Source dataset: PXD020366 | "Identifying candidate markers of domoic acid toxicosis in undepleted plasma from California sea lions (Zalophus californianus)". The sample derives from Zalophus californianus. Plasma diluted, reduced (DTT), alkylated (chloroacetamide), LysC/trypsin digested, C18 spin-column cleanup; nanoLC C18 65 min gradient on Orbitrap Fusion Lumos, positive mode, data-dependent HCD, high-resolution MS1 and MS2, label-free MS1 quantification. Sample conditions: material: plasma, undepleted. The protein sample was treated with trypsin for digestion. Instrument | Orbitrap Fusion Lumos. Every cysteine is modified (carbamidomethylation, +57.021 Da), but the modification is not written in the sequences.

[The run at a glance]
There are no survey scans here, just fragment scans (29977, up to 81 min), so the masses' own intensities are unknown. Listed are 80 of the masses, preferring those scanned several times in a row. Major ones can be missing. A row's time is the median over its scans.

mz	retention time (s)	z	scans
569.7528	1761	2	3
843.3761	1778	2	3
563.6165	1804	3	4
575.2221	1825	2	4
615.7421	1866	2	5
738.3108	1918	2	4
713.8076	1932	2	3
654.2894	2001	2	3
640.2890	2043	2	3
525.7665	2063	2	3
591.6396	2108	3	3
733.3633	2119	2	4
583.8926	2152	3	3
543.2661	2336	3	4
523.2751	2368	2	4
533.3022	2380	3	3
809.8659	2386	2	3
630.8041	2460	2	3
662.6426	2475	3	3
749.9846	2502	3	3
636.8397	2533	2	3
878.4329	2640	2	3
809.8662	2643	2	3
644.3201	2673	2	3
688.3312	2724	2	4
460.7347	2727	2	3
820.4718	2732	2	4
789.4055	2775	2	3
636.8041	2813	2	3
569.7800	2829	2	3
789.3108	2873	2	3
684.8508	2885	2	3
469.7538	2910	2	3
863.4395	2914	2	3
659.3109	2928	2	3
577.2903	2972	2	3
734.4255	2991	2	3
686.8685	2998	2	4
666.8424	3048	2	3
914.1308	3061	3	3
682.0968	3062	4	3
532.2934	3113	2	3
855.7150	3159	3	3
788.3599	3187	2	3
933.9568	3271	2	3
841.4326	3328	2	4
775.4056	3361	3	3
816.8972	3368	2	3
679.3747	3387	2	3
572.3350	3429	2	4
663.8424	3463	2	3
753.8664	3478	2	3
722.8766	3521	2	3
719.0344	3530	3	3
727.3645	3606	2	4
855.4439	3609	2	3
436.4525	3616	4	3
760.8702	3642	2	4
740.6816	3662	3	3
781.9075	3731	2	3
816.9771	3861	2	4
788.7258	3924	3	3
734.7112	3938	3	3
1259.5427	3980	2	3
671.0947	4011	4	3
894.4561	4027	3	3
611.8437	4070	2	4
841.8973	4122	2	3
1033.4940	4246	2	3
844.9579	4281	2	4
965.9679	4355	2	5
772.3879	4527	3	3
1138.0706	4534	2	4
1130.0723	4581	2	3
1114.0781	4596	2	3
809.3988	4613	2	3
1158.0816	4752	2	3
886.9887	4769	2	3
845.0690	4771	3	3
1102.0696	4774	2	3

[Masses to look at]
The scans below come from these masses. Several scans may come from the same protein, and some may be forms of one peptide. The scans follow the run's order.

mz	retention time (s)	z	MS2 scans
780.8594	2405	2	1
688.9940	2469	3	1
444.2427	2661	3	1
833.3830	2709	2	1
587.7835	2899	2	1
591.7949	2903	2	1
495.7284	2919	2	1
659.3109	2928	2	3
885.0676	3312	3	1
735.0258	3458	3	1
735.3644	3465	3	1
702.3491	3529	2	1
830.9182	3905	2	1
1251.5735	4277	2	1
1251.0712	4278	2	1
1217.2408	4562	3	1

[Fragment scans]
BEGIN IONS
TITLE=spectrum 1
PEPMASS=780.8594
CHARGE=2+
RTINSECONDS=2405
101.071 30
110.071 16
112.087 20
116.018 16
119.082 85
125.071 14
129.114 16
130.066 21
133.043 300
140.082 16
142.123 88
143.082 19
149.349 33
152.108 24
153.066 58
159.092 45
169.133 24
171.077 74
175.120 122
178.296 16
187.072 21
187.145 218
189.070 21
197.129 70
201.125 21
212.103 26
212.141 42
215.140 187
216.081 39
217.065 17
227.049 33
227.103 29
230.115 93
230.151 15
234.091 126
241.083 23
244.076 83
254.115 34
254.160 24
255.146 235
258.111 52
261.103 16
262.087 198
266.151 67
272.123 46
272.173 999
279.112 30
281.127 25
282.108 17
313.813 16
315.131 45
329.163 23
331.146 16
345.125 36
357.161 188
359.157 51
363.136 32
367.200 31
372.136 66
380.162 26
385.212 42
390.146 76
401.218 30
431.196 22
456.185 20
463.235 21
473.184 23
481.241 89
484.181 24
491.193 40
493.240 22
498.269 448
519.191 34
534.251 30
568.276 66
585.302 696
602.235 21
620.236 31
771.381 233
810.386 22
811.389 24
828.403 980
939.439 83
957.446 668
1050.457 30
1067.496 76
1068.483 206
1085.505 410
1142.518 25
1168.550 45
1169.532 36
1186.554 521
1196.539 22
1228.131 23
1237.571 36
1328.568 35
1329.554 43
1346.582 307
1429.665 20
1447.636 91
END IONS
Possible peptides:
- ITCTQEGWSPEPR | 0.99
Protein: Coagulation factor XIII B chain isoform X1 (F13B, A0A6J2EMU4)
Identified fragments:
Q immonium: 101.071
R-NH3 immonium: 112.087
R immonium: 129.114
C(cam) immonium: 133.043
W immonium: 159.092
y1: 175.120
EG internal: 187.072
a2: 187.145
b2-H2O: 197.129
TQ-H2O internal: 212.103
b2: 215.140
PE internal: 227.103
TQ internal: 230.115
TC-CO internal: 234.091
TC-H2O internal: 244.076
y2-H2O: 254.160
y2-NH3: 255.146
QE internal: 258.111
TC internal: 262.087
y2: 272.173
QEG internal: 315.131
TCT-H2O internal: 345.125
b3-H2O: 357.161
TQE internal: 359.157
TCT internal: 363.136
CTQ-H2O internal: 372.136
CTQ internal: 390.146
y3: 401.218
y4-NH3: 481.241
TCTQ internal: 491.193
y4: 498.269
CTQE internal: 519.191
y9-H2O 2+: 534.251
y5-NH3: 568.276
y5: 585.302
y6: 771.381
y7-H2O: 810.386
y7: 828.403
y8-H2O: 939.439
y8: 957.446
y9-H2O: 1067.496
y9-NH3: 1068.483
y9: 1085.505
y10-H2O: 1168.550
y10-NH3: 1169.532
y10: 1186.554
y11-H2O: 1328.568
y11-NH3: 1329.554
y11: 1346.582
y12: 1447.636

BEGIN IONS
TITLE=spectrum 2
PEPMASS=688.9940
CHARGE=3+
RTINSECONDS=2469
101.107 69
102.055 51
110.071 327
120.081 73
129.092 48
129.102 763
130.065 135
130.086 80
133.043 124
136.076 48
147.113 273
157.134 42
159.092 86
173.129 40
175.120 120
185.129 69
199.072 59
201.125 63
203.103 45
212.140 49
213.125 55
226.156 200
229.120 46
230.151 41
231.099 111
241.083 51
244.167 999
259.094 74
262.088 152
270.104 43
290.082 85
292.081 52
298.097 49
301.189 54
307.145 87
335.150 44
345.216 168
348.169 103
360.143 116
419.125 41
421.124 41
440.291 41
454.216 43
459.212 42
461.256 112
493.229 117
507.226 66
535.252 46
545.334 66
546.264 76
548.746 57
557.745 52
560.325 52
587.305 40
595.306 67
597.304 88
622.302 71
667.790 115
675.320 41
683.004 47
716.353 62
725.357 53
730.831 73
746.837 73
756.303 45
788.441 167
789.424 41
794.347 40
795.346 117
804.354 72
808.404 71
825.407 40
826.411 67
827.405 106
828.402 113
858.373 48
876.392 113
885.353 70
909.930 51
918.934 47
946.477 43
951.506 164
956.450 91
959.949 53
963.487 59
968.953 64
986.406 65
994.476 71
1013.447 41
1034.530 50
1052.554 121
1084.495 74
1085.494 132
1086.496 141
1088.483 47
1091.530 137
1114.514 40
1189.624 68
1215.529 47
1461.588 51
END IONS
Possible peptides:
- KTEEVECHTYGWSLTPK | 0.99
Protein: Coagulation factor XIII B chain isoform X1 (F13B, A0A6J2EMU4)
Identified fragments:
a1: 101.107
E immonium: 102.055
H immonium: 110.071
y1-H2O: 129.102
y1-NH3: 130.086
C(cam) immonium: 133.043
Y immonium: 136.076
y1: 147.113
W immonium: 159.092
SL-CO internal: 173.129
SL internal: 201.125
TE-CO internal: 203.103
b2-H2O: 212.140
b2-NH3: 213.125
y2-H2O: 226.156
EV internal: 229.120
b2: 230.151
TE internal: 231.099
EE-H2O internal: 241.083
y2: 244.167
EE internal: 259.094
EC-CO internal: 262.088
CH-CO internal: 270.104
EC internal: 290.082
CH internal: 298.097
y3: 345.216
TEE internal: 360.143
y4-H2O: 440.291
TEEV internal: 459.212
b8 2+: 507.226
y5: 545.334
b9-H2O 2+: 548.746
b9 2+: 557.745
b5: 587.305
y10 2+: 595.306
b11 2+: 667.790
y11 2+: 675.320
prec-H2O 3+: 683.004
b6: 716.353
y12-H2O 2+: 730.831
y7: 788.441
b13-H2O 2+: 795.346
b13 2+: 804.354
b7-H2O: 858.373
b7: 876.392
y8: 951.506
b16 2+: 959.949
y16 2+: 968.953
b8: 1013.447
y9-H2O: 1034.530
y9: 1052.554
a9: 1086.496
b9: 1114.514
y10: 1189.624

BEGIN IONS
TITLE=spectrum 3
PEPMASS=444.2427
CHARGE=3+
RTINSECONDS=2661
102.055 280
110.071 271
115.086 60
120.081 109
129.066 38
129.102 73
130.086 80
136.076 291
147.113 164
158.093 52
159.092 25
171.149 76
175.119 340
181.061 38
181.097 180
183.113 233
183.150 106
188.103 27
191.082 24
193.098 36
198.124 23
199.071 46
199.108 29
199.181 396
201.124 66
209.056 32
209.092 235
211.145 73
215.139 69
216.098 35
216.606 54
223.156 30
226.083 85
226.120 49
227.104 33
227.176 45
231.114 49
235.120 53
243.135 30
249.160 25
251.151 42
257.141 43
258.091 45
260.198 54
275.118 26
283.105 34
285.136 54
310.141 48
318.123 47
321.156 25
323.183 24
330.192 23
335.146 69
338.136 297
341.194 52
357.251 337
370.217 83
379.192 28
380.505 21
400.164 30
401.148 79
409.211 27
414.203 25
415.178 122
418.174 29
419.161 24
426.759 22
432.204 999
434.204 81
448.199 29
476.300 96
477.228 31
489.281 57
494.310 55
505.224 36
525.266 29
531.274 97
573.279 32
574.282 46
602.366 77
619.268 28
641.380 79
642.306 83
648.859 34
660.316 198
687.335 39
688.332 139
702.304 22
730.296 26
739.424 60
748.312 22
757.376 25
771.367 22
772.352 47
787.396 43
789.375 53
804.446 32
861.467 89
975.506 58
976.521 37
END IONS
Possible peptides:
- LIENGYFHPIK | 0.99
Protein: Coagulation factor XIII B chain isoform X1 (F13B, A0A6J2EMU4)
Identified fragments:
E immonium: 102.055
H immonium: 110.071
F immonium: 120.081
y1-H2O: 129.102
y1-NH3: 130.086
Y immonium: 136.076
y1: 147.113
a2: 199.181
b2: 227.176
y2: 260.198
y3: 357.251
IENG internal: 414.203
YFH internal: 448.199
y4-H2O: 476.300
y4: 494.310
GYFH internal: 505.224
y5: 641.380
y6: 804.446
y7: 861.467
y8: 975.506

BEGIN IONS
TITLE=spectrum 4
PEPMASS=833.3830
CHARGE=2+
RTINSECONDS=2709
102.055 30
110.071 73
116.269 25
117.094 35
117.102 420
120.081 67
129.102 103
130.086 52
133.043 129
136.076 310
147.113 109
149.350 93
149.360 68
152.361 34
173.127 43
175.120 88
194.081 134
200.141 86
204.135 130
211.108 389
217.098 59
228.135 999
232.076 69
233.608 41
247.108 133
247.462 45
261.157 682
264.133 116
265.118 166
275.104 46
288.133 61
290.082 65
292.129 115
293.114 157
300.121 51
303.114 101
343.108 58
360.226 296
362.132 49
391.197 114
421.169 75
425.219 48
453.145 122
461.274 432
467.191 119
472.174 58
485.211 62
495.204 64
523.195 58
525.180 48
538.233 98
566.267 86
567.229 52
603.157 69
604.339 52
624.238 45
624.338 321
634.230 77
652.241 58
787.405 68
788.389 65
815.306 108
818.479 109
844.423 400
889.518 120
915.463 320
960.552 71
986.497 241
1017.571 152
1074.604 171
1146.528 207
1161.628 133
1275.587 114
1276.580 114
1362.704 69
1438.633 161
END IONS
Possible peptides:
- VQYECAAGYYTVGGK | 0.99
Protein: Coagulation factor XIII B chain isoform X1 (F13B, A0A6J2EMU4)
Identified fragments:
E immonium: 102.055
y1-H2O: 129.102
y1-NH3: 130.086
C(cam) immonium: 133.043
Y immonium: 136.076
y1: 147.113
a2: 200.141
y2: 204.135
b2-NH3: 211.108
b2: 228.135
CA internal: 232.076
YT-H2O internal: 247.108
y3: 261.157
QY-CO internal: 264.133
YT internal: 265.118
YE-H2O internal: 275.104
EC internal: 290.082
QY internal: 292.129
YE internal: 293.114
CAA internal: 303.114
y4: 360.226
b3: 391.197
YEC internal: 453.145
y5: 461.274
y6: 624.338
y7: 787.405
y8: 844.423
y9: 915.463
y10: 986.497
y11: 1146.528
y13: 1438.633

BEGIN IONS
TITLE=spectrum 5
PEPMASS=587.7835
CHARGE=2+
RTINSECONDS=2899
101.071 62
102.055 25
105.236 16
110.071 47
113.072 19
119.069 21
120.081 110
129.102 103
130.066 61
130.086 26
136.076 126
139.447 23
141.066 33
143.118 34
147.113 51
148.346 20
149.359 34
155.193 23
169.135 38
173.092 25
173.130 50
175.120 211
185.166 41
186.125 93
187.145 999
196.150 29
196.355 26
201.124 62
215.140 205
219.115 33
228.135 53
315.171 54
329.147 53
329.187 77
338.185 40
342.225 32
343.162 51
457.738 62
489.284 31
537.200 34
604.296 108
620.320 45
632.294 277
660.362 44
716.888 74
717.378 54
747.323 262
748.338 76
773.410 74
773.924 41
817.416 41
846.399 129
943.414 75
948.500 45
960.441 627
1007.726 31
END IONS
Possible peptides:
- TINVDYMYR | 0.99
Protein: Coagulation factor XIII B chain isoform X1 (F13B, A0A6J2EMU4)
Identified fragments:
Y immonium: 136.076
y1: 175.120
a2: 187.145
b2: 215.140
IN internal: 228.135
NVD internal: 329.147
b3: 329.187
y2: 338.185
y4: 632.294
y5: 747.323
y6: 846.399
y7-NH3: 943.414
y7: 960.441

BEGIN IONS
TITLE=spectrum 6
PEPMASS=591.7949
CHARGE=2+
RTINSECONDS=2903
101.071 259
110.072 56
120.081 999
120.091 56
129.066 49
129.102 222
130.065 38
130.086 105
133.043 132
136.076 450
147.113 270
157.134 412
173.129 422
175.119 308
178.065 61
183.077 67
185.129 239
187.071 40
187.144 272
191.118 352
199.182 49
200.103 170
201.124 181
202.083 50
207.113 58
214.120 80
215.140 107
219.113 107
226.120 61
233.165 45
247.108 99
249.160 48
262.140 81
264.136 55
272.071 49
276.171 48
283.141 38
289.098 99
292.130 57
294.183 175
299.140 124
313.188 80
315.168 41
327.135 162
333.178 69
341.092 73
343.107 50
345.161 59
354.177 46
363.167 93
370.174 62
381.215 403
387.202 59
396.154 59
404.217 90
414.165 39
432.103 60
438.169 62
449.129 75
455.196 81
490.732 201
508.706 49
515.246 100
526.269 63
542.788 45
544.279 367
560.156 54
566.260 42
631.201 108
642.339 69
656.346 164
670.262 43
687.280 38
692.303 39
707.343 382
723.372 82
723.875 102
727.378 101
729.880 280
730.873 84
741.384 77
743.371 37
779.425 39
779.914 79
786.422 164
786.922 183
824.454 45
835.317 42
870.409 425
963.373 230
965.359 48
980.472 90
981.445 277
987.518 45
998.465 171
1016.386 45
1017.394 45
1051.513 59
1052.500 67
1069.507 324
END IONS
Possible peptides:
- IAQYYYSFK | 0.99
Protein: Coagulation factor XIII B chain isoform X1 (F13B, A0A6J2EMU4)
Identified fragments:
Q immonium: 101.071
F immonium: 120.081
y1-H2O: 129.102
y1-NH3: 130.086
Y immonium: 136.076
y1: 147.113
a2: 157.134
b2: 185.129
AQ internal: 200.103
QY-CO internal: 264.136
y2-H2O: 276.171
QY internal: 292.130
y2: 294.183
YY-CO internal: 299.140
b3: 313.188
YY internal: 327.135
y5 2+: 354.177
AQY internal: 363.167
y3: 381.215
YYS internal: 414.165
QYY internal: 455.196
y7-H2O 2+: 490.732
y4-H2O: 526.269
y4: 544.279
y5: 707.343
y6: 870.409
y7-NH3: 981.445
y7: 998.465
y8: 1069.507

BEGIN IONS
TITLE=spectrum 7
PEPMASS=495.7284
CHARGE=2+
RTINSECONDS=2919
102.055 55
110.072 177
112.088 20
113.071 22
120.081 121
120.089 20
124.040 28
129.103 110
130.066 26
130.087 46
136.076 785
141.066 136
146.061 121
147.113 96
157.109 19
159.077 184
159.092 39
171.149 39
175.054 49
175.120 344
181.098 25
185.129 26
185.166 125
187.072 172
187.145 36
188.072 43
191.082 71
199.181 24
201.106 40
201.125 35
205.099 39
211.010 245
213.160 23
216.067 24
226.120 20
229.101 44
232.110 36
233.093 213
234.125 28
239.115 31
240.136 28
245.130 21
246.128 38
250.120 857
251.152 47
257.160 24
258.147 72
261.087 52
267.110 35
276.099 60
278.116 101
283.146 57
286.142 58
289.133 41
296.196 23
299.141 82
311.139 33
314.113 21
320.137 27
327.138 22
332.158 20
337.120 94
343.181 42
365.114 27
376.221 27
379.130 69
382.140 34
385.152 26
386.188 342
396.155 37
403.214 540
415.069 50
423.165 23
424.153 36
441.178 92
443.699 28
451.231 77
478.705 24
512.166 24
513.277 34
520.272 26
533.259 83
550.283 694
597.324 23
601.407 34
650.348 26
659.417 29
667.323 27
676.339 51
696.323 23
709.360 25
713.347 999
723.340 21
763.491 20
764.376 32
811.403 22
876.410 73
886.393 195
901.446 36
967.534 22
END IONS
Possible peptides:
- NYYFPMR | 0.99
Protein: Coagulation factor XIII B chain isoform X1 (F13B, A0A6J2EMU4)
Identified fragments:
R-NH3 immonium: 112.088
F immonium: 120.081
Y immonium: 136.076
y1-H2O: 157.109
y1: 175.120
PM-CO internal: 201.106
PM internal: 229.101
FP internal: 245.130
a2: 250.120
b2-NH3: 261.087
b2: 278.116
YF-CO internal: 283.146
y2-NH3: 289.133
YF internal: 311.139
y3-NH3: 386.188
y3: 403.214
b3-H2O: 423.165
b3-NH3: 424.153
b3: 441.178
y4-NH3: 533.259
y4: 550.283
y5-NH3: 696.323
y5: 713.347
y6: 876.410

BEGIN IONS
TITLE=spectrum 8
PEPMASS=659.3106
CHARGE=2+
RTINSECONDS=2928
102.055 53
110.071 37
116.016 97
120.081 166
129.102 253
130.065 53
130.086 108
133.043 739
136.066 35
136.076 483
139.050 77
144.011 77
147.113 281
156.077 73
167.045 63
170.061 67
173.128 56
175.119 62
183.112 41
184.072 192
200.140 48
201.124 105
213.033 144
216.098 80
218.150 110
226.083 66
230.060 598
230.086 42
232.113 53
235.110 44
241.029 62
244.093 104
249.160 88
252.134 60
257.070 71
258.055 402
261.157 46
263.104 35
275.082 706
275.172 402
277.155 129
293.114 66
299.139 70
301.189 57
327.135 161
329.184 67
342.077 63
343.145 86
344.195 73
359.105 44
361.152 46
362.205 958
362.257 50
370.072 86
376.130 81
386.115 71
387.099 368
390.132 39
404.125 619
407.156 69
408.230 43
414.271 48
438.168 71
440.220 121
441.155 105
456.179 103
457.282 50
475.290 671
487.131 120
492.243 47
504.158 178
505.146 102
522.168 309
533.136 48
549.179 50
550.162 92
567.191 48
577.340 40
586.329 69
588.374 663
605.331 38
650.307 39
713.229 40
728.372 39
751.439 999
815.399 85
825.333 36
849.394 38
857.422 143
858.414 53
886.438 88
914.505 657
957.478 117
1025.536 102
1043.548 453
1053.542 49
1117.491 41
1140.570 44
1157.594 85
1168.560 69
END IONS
Possible peptides:
- CNEYYLLSGAK | 0.99
Protein: Coagulation factor XIII B chain isoform X1 (F13B, A0A6J2EMU4)
Identified fragments:
E immonium: 102.055
y1-H2O: 129.102
y1-NH3: 130.086
a1: 133.043
Y immonium: 136.076
y1: 147.113
y2-H2O: 200.140
y2-NH3: 201.124
SGA internal: 216.098
y2: 218.150
NE-H2O internal: 226.083
NE internal: 244.093
YL-CO internal: 249.160
b2-H2O: 257.070
b2-NH3: 258.055
b2: 275.082
y3: 275.172
YL internal: 277.155
EY internal: 293.114
YY-CO internal: 299.139
YY internal: 327.135
LSGA internal: 329.184
y4-H2O: 344.195
y4: 362.205
a3: 376.130
b3-H2O: 386.115
b3-NH3: 387.099
b3: 404.125
NEY internal: 407.156
EYY-H2O internal: 438.168
YYL internal: 440.220
EYY internal: 456.179
y5-H2O: 457.282
y5: 475.290
b4-H2O: 549.179
b4-NH3: 550.162
b4: 567.191
y6: 588.374
prec-H2O 2+: 650.307
b5-NH3: 713.229
y7: 751.439
b6-H2O: 825.333
y8: 914.505
y9-H2O: 1025.536
y9: 1043.548
y10-NH3: 1140.570
y10: 1157.594

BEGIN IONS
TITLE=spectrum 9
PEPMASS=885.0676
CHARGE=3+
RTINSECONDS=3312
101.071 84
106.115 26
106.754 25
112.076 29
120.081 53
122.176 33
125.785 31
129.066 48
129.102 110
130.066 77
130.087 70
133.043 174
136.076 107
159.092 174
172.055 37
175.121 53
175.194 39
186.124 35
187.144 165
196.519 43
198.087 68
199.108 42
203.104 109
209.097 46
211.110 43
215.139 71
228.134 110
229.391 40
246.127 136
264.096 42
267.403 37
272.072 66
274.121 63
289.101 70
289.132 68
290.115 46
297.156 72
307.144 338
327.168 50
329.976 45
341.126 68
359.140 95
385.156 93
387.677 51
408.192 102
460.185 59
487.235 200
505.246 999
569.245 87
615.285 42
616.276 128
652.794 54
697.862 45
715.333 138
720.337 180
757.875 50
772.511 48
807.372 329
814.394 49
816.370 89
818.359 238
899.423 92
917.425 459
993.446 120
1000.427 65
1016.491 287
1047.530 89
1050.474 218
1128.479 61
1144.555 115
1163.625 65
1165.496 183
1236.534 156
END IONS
Possible peptides:
- TTGGKDEEVVQCLADGWSSQPTCK | 0.99
Protein: Coagulation factor XIII B chain isoform X1 (F13B, A0A6J2EMU4)
Identified fragments:
Q immonium: 101.071
y1-H2O: 129.102
y1-NH3: 130.087
C(cam) immonium: 133.043
W immonium: 159.092
GK internal: 186.124
PT internal: 199.108
b2: 203.104
VQ internal: 228.134
CL-CO internal: 246.127
CL internal: 274.121
y2-H2O: 289.132
y2-NH3: 290.115
y2: 307.144
QPT internal: 327.168
PTC-H2O internal: 341.126
PTC internal: 359.140
y3: 408.192
CLAD internal: 460.185
y4-H2O: 487.235
y4: 505.246
y5-NH3: 616.276
b12 2+: 652.794
y6: 720.337
y7: 807.372
b8: 818.359
b9-H2O: 899.423
b9: 917.425
y8: 993.446
b10: 1016.491
y9: 1050.474
b11: 1144.555
y10: 1165.496
y11: 1236.534

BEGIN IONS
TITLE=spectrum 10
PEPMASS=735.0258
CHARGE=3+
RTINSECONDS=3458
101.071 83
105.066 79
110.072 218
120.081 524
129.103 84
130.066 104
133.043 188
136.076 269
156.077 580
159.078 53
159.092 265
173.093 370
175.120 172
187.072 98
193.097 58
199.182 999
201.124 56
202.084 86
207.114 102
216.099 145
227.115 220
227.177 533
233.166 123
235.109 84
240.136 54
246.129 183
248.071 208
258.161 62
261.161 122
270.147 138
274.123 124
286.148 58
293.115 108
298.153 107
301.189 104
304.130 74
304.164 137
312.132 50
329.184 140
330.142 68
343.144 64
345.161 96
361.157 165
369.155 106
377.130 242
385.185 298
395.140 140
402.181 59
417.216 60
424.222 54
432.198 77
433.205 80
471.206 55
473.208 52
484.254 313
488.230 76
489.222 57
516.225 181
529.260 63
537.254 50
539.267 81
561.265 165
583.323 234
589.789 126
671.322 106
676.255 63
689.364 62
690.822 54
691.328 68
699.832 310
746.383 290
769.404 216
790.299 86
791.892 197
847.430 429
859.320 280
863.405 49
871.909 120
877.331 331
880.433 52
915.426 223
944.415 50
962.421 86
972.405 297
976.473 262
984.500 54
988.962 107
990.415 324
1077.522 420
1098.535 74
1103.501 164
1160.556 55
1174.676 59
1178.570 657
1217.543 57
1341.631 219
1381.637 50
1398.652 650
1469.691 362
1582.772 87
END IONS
Possible peptides:
- LLFSCLAGYTTETGKQEER | 0.99
Protein: Coagulation factor XIII B chain isoform X1 (F13B, A0A6J2EMU4)
Identified fragments:
Q immonium: 101.071
F immonium: 120.081
C(cam) immonium: 133.043
Y immonium: 136.076
TG internal: 159.078
y1: 175.120
a2: 199.182
FS-CO internal: 207.114
b2: 227.177
LF-CO internal: 233.166
FS internal: 235.109
CL-CO internal: 246.129
SC internal: 248.071
LF internal: 261.161
CL internal: 274.123
y2: 304.164
SCL-H2O internal: 343.144
CLA internal: 345.161
SCL internal: 361.157
FSC-H2O internal: 377.130
FSC internal: 395.140
CLAG internal: 402.181
y7 2+: 424.222
y3: 433.205
y9 2+: 539.267
y4: 561.265
y10 2+: 589.789
y11 2+: 671.322
y5: 689.364
y12-H2O 2+: 690.822
y12-H2O 2+ 13C: 691.328
y12 2+: 699.832
y6: 746.383
y14 2+: 791.892
y7: 847.430
y15 2+: 871.909
y16 2+: 915.426
y8: 976.473
y17 2+: 988.962
y9: 1077.522
y10-H2O: 1160.556
y10: 1178.570
y11: 1341.631
y12-NH3: 1381.637
y12: 1398.652
y13: 1469.691
y14: 1582.772

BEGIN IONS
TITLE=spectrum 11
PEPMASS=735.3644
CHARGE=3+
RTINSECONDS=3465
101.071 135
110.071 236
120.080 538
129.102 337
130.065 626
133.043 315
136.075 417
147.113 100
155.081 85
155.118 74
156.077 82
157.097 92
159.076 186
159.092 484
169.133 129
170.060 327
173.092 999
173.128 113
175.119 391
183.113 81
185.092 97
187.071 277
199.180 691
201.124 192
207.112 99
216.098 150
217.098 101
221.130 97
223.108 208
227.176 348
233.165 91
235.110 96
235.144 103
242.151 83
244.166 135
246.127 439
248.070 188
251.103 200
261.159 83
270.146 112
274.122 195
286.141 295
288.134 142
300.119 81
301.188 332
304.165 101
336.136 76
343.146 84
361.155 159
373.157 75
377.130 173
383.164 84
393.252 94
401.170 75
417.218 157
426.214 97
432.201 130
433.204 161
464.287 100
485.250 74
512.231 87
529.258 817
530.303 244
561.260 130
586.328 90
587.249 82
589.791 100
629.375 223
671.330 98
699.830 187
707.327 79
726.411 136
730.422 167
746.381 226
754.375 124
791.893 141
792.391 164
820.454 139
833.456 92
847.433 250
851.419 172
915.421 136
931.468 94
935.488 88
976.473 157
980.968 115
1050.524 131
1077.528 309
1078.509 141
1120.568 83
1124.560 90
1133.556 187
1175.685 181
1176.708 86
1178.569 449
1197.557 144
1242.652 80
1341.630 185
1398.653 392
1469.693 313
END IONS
Possible peptides:
- LLFSCLAGYTTETGKQEER with an M+1 precursor | 0.99
Protein: Coagulation factor XIII B chain isoform X1 (F13B, A0A6J2EMU4)
Identified fragments:
Q immonium: 101.071
F immonium: 120.080
C(cam) immonium: 133.043
Y immonium: 136.075
y1: 175.119
a2: 199.180
b2: 227.176
LAG internal: 242.151
y2: 304.165
SCL-H2O internal: 343.146
SCL internal: 361.155
y3: 433.204
y4: 561.260
y10 2+: 589.791
y11 2+: 671.330
y12 2+: 699.830
y6: 746.381
y14 2+: 791.893
y14 2+ 13C: 792.391
y7: 847.433
y16 2+: 915.421
y8: 976.473
y9: 1077.528
y10: 1178.569
y11: 1341.630
y12: 1398.653
y13: 1469.693

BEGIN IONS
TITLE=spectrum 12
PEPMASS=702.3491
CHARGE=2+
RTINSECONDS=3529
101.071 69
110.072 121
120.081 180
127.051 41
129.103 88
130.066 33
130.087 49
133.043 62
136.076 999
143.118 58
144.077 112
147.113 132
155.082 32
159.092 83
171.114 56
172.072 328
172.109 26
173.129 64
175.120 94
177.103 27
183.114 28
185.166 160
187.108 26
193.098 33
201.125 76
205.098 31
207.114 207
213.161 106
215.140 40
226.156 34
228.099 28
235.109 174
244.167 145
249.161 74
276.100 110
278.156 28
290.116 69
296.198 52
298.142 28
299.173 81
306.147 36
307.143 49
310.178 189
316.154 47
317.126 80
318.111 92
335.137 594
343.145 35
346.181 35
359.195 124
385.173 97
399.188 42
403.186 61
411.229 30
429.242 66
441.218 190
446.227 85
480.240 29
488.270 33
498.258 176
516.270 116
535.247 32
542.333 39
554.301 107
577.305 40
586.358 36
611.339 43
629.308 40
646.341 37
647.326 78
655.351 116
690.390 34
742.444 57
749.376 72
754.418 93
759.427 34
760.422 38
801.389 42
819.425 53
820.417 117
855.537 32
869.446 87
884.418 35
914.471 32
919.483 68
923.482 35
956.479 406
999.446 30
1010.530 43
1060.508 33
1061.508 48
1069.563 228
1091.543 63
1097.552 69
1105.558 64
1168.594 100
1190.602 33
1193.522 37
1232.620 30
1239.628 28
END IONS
Possible peptides:
- NGYISDVTLMYK | 0.99
Protein: Coagulation factor XIII B chain isoform X1 (F13B, A0A6J2EMU4)
Identified fragments:
y1-H2O: 129.103
y1-NH3: 130.087
Y immonium: 136.076
a2: 144.077
y1: 147.113
b2: 172.072
IS-CO internal: 173.129
IS-H2O internal: 183.114
IS internal: 201.125
TL internal: 215.140
a3: 307.143
y2: 310.178
b3-H2O: 317.126
b3-NH3: 318.111
b3: 335.137
TLM internal: 346.181
SDVT internal: 403.186
y3: 441.218
y4: 554.301
y5: 655.351
y6: 754.418
y7: 869.446
y8: 956.479
y9: 1069.563
y10: 1232.620

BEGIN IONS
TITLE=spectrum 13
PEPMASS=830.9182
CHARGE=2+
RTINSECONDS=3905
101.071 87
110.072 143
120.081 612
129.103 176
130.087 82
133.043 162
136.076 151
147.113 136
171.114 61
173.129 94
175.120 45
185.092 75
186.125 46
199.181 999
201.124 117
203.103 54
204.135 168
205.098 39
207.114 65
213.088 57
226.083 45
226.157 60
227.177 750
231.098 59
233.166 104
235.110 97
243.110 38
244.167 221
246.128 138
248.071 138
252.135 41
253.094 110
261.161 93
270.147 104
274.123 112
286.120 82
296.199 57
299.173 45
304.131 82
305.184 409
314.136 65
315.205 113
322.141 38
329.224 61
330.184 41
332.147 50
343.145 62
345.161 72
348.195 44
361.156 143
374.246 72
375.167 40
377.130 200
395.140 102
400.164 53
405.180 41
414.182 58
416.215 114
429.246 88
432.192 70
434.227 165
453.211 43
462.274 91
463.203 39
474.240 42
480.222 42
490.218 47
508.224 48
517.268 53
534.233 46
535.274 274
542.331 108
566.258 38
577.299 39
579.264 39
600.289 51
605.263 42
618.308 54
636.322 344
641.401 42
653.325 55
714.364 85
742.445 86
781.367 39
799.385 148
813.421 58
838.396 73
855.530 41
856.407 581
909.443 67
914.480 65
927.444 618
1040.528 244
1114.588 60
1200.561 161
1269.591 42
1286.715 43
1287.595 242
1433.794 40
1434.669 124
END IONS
Against scan 10, the neutral mass is about 542.23 Da lighter. Shared peaks include that scan's b2. Moved by the same mass: scan 10's y10 to 636.322 (y6 here), y11 to 799.385 (y7 here), y12 to 856.407 (y8 here), y13 to 927.444 (y9 here), y14 to 1040.528 (y10 here).
Possible peptides:
- LLFSCLAGYTTETGK | 0.99
Protein: Coagulation factor XIII B chain isoform X1 (F13B, A0A6J2EMU4)
Identified fragments:
F immonium: 120.081
y1-H2O: 129.103
y1-NH3: 130.087
C(cam) immonium: 133.043
Y immonium: 136.076
y1: 147.113
TT-H2O internal: 185.092
y2-H2O: 186.125
a2: 199.181
TT internal: 203.103
y2: 204.135
FS-CO internal: 207.114
TE-H2O internal: 213.088
b2: 227.177
TE internal: 231.098
LF-CO internal: 233.166
FS internal: 235.110
CL-CO internal: 246.128
SC internal: 248.071
LF internal: 261.161
CL internal: 274.123
GYT-H2O internal: 304.131
y3: 305.184
TTE-H2O internal: 314.136
GYT internal: 322.141
LFS-H2O internal: 330.184
TTE internal: 332.147
SCL-H2O internal: 343.145
CLA internal: 345.161
LFS internal: 348.195
SCL internal: 361.156
b3: 374.246
FSC-H2O internal: 377.130
FSC internal: 395.140
y4-H2O: 416.215
SCLA internal: 432.192
y4: 434.227
LFSC internal: 508.224
y5-H2O: 517.268
y5: 535.274
y6-H2O: 618.308
y6: 636.322
y7: 799.385
y8-H2O: 838.396
y8: 856.407
y9-H2O: 909.443
y9: 927.444
y10: 1040.528
y11: 1200.561
y12-H2O: 1269.591
y12: 1287.595
y13: 1434.669

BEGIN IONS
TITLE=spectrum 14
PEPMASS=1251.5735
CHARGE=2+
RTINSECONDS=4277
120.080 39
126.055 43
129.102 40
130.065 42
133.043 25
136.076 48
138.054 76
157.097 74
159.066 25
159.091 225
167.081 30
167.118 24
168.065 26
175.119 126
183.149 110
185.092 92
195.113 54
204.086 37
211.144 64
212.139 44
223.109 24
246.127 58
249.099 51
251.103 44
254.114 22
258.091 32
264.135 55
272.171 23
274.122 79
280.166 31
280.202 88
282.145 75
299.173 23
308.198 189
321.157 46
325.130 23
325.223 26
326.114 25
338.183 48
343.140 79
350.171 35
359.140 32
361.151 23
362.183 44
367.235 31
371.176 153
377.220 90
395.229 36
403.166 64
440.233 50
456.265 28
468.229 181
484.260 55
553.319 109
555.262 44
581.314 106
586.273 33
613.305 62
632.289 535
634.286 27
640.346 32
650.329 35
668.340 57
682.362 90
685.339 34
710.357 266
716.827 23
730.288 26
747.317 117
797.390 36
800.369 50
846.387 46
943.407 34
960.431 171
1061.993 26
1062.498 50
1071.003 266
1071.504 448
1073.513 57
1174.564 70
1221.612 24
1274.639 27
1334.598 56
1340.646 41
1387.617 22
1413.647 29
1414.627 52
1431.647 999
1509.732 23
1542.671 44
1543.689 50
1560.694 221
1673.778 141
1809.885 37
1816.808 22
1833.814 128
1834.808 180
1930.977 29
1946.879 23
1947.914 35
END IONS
Possible peptides:
- WSSPPICLEPCTINVDYMYR with an M+1 precursor | 0.99
Protein: Coagulation factor XIII B chain isoform X1 (F13B, A0A6J2EMU4)
Identified fragments:
C(cam) immonium: 133.043
Y immonium: 136.076
SP-CO internal: 157.097
W immonium: 159.091
SP-H2O internal: 167.081
PP-CO internal: 167.118
y1: 175.119
PI-CO internal: 183.149
SP internal: 185.092
PP internal: 195.113
PI internal: 211.144
a2: 246.127
PC internal: 258.091
SPP-H2O internal: 264.135
b2: 274.122
SPP internal: 282.145
PPI internal: 308.198
y2-NH3: 321.157
y2: 338.183
b3-H2O: 343.140
PCT internal: 359.140
b3: 361.151
PIC internal: 371.176
SPPI internal: 395.229
CLE internal: 403.166
PPIC internal: 468.229
PICL internal: 484.260
b5: 555.262
PPICL internal: 581.314
PICLE internal: 613.305
y4: 632.289
a6: 640.346
b6-H2O: 650.329
b6: 668.340
PCTINV internal: 685.339
PPICLE internal: 710.357
y5-NH3: 730.288
y5: 747.317
y6: 846.387
y7-NH3: 943.407
y7: 960.431
y17-H2O 2+: 1061.993
y17-NH3 2+: 1062.498
y17 2+: 1071.003
y17 2+ 13C: 1071.504
y8: 1073.513
y9: 1174.564
y10: 1334.598
y11-H2O: 1413.647
y11-NH3: 1414.627
y11: 1431.647
y12-H2O: 1542.671
y12: 1560.694
y13: 1673.778
y14: 1833.814
y14 13C: 1834.808
y15: 1946.879

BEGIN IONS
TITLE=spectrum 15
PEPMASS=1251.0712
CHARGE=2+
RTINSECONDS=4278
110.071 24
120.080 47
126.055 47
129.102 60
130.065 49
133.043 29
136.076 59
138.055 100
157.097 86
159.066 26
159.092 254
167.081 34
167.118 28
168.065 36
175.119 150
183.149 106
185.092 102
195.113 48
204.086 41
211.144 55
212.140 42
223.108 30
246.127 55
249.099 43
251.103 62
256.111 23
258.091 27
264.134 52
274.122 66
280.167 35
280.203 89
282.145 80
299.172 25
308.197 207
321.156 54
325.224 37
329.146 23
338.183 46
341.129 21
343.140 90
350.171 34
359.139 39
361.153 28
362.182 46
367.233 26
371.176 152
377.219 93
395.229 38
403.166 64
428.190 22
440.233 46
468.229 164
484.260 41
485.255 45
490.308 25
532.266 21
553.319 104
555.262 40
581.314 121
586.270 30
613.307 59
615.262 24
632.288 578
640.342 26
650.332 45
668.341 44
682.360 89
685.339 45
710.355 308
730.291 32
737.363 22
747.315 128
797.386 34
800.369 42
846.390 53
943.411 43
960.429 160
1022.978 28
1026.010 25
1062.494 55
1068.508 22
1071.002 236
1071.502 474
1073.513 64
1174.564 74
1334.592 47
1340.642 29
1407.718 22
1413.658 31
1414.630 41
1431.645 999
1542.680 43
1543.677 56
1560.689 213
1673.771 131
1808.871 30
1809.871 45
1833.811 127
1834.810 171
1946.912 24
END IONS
Compared with scan 5, the neutral mass is about 1326.58 Da heavier. Recurring here: that scan's y1, y2, y4, y5, y6 and y7.
Possible peptides:
- WSSPPICLEPCTINVDYMYR | 0.99
Protein: Coagulation factor XIII B chain isoform X1 (F13B, A0A6J2EMU4)
Identified fragments:
C(cam) immonium: 133.043
Y immonium: 136.076
SP-CO internal: 157.097
W immonium: 159.092
SP-H2O internal: 167.081
PP-CO internal: 167.118
y1: 175.119
PI-CO internal: 183.149
SP internal: 185.092
PP internal: 195.113
PI internal: 211.144
a2: 246.127
b2-H2O: 256.111
PC internal: 258.091
SPP-H2O internal: 264.134
b2: 274.122
SPP internal: 282.145
PPI internal: 308.197
y2-NH3: 321.156
NVD internal: 329.146
y2: 338.183
PCT-H2O internal: 341.129
b3-H2O: 343.140
PCT internal: 359.139
b3: 361.153
PIC internal: 371.176
SPPI internal: 395.229
CLE internal: 403.166
PPIC internal: 468.229
PICL internal: 484.260
b5: 555.262
PPICL internal: 581.314
PCTIN internal: 586.270
PICLE internal: 613.307
y4-NH3: 615.262
y4: 632.288
b6-H2O: 650.332
b6: 668.341
PCTINV internal: 685.339
PPICLE internal: 710.355
y5-NH3: 730.291
y5: 747.315
y6: 846.390
y7-NH3: 943.411
y7: 960.429
y17-NH3 2+: 1062.494
y17 2+: 1071.002
y17 2+ 13C: 1071.502
y8: 1073.513
y9: 1174.564
y10: 1334.592
y11-NH3: 1414.630
y11: 1431.645
y12-H2O: 1542.680
y12-NH3: 1543.677
y12: 1560.689
y13: 1673.771
y14: 1833.811
y14 13C: 1834.810

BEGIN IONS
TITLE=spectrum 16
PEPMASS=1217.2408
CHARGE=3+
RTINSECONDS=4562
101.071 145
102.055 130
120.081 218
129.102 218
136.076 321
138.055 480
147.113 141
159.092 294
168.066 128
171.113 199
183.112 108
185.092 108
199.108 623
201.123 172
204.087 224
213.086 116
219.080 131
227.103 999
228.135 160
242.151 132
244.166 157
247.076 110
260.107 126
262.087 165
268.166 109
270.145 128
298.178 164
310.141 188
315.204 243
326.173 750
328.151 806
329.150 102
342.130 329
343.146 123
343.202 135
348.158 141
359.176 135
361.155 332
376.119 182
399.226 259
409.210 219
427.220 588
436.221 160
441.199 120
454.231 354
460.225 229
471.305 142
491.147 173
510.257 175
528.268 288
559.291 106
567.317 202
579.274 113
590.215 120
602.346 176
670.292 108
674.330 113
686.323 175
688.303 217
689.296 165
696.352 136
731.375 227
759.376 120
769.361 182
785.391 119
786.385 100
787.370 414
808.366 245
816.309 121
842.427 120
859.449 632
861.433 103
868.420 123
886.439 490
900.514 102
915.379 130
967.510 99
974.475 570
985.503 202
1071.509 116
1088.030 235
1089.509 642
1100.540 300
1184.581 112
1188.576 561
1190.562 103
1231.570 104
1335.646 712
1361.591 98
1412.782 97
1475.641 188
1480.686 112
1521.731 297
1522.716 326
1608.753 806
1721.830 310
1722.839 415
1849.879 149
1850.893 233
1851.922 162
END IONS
Possible peptides:
- YSTTYRDGETVHVECELNFQIQGSEEIRCK with an M+1 precursor | 0.35
Protein: Coagulation factor XIII B chain isoform X1 (F13B, A0A6J2EMU4), if the peptide is right
Identified fragments:
Q immonium: 101.071
E immonium: 102.055
F immonium: 120.081
y1-H2O: 129.102
Y immonium: 136.076
y1: 147.113
y4-NH3: 559.291
y11 2+: 674.330
y14 2+: 861.433
y9-NH3: 1089.509
y19 2+: 1188.576
y13: 1608.753
y14: 1721.830
y14 13C: 1722.839
y15: 1850.893

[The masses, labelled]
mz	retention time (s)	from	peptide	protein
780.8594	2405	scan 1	ITCTQEGWSPEPR	F13B
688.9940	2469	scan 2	KTEEVECHTYGWSLTPK	F13B
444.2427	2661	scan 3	LIENGYFHPIK	F13B
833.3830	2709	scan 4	VQYECAAGYYTVGGK	F13B
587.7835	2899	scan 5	TINVDYMYR	F13B
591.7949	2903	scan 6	IAQYYYSFK	F13B
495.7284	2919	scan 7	NYYFPMR	F13B
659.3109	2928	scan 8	CNEYYLLSGAK	F13B
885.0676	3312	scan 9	TTGGKDEEVVQCLADGWSSQPTCK	F13B
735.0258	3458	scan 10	LLFSCLAGYTTETGKQEER	F13B
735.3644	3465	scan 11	LLFSCLAGYTTETGKQEER with an M+1 precursor	F13B
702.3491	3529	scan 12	NGYISDVTLMYK	F13B
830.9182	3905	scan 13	LLFSCLAGYTTETGK	F13B
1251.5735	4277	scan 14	WSSPPICLEPCTINVDYMYR with an M+1 precursor	F13B
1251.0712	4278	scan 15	WSSPPICLEPCTINVDYMYR	F13B
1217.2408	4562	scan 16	YSTTYRDGETVHVECELNFQIQGSEEIRCK with an M+1 precursor (only a guess)	F13B, if the peptide is right

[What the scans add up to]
- Scans 1, 2, 3, 4, 5, 6, 7, 8, 9, 10, 11, 12, 13, 14 and 15: 13 peptides of Coagulation factor XIII B chain isoform X1 (F13B, A0A6J2EMU4). These scans cover residues 35-50, 55-86, 98-109, 124-147, 176-207, 217-227, 424-434 and 443-462 of its 689 residues. Scan 16 may belong here too.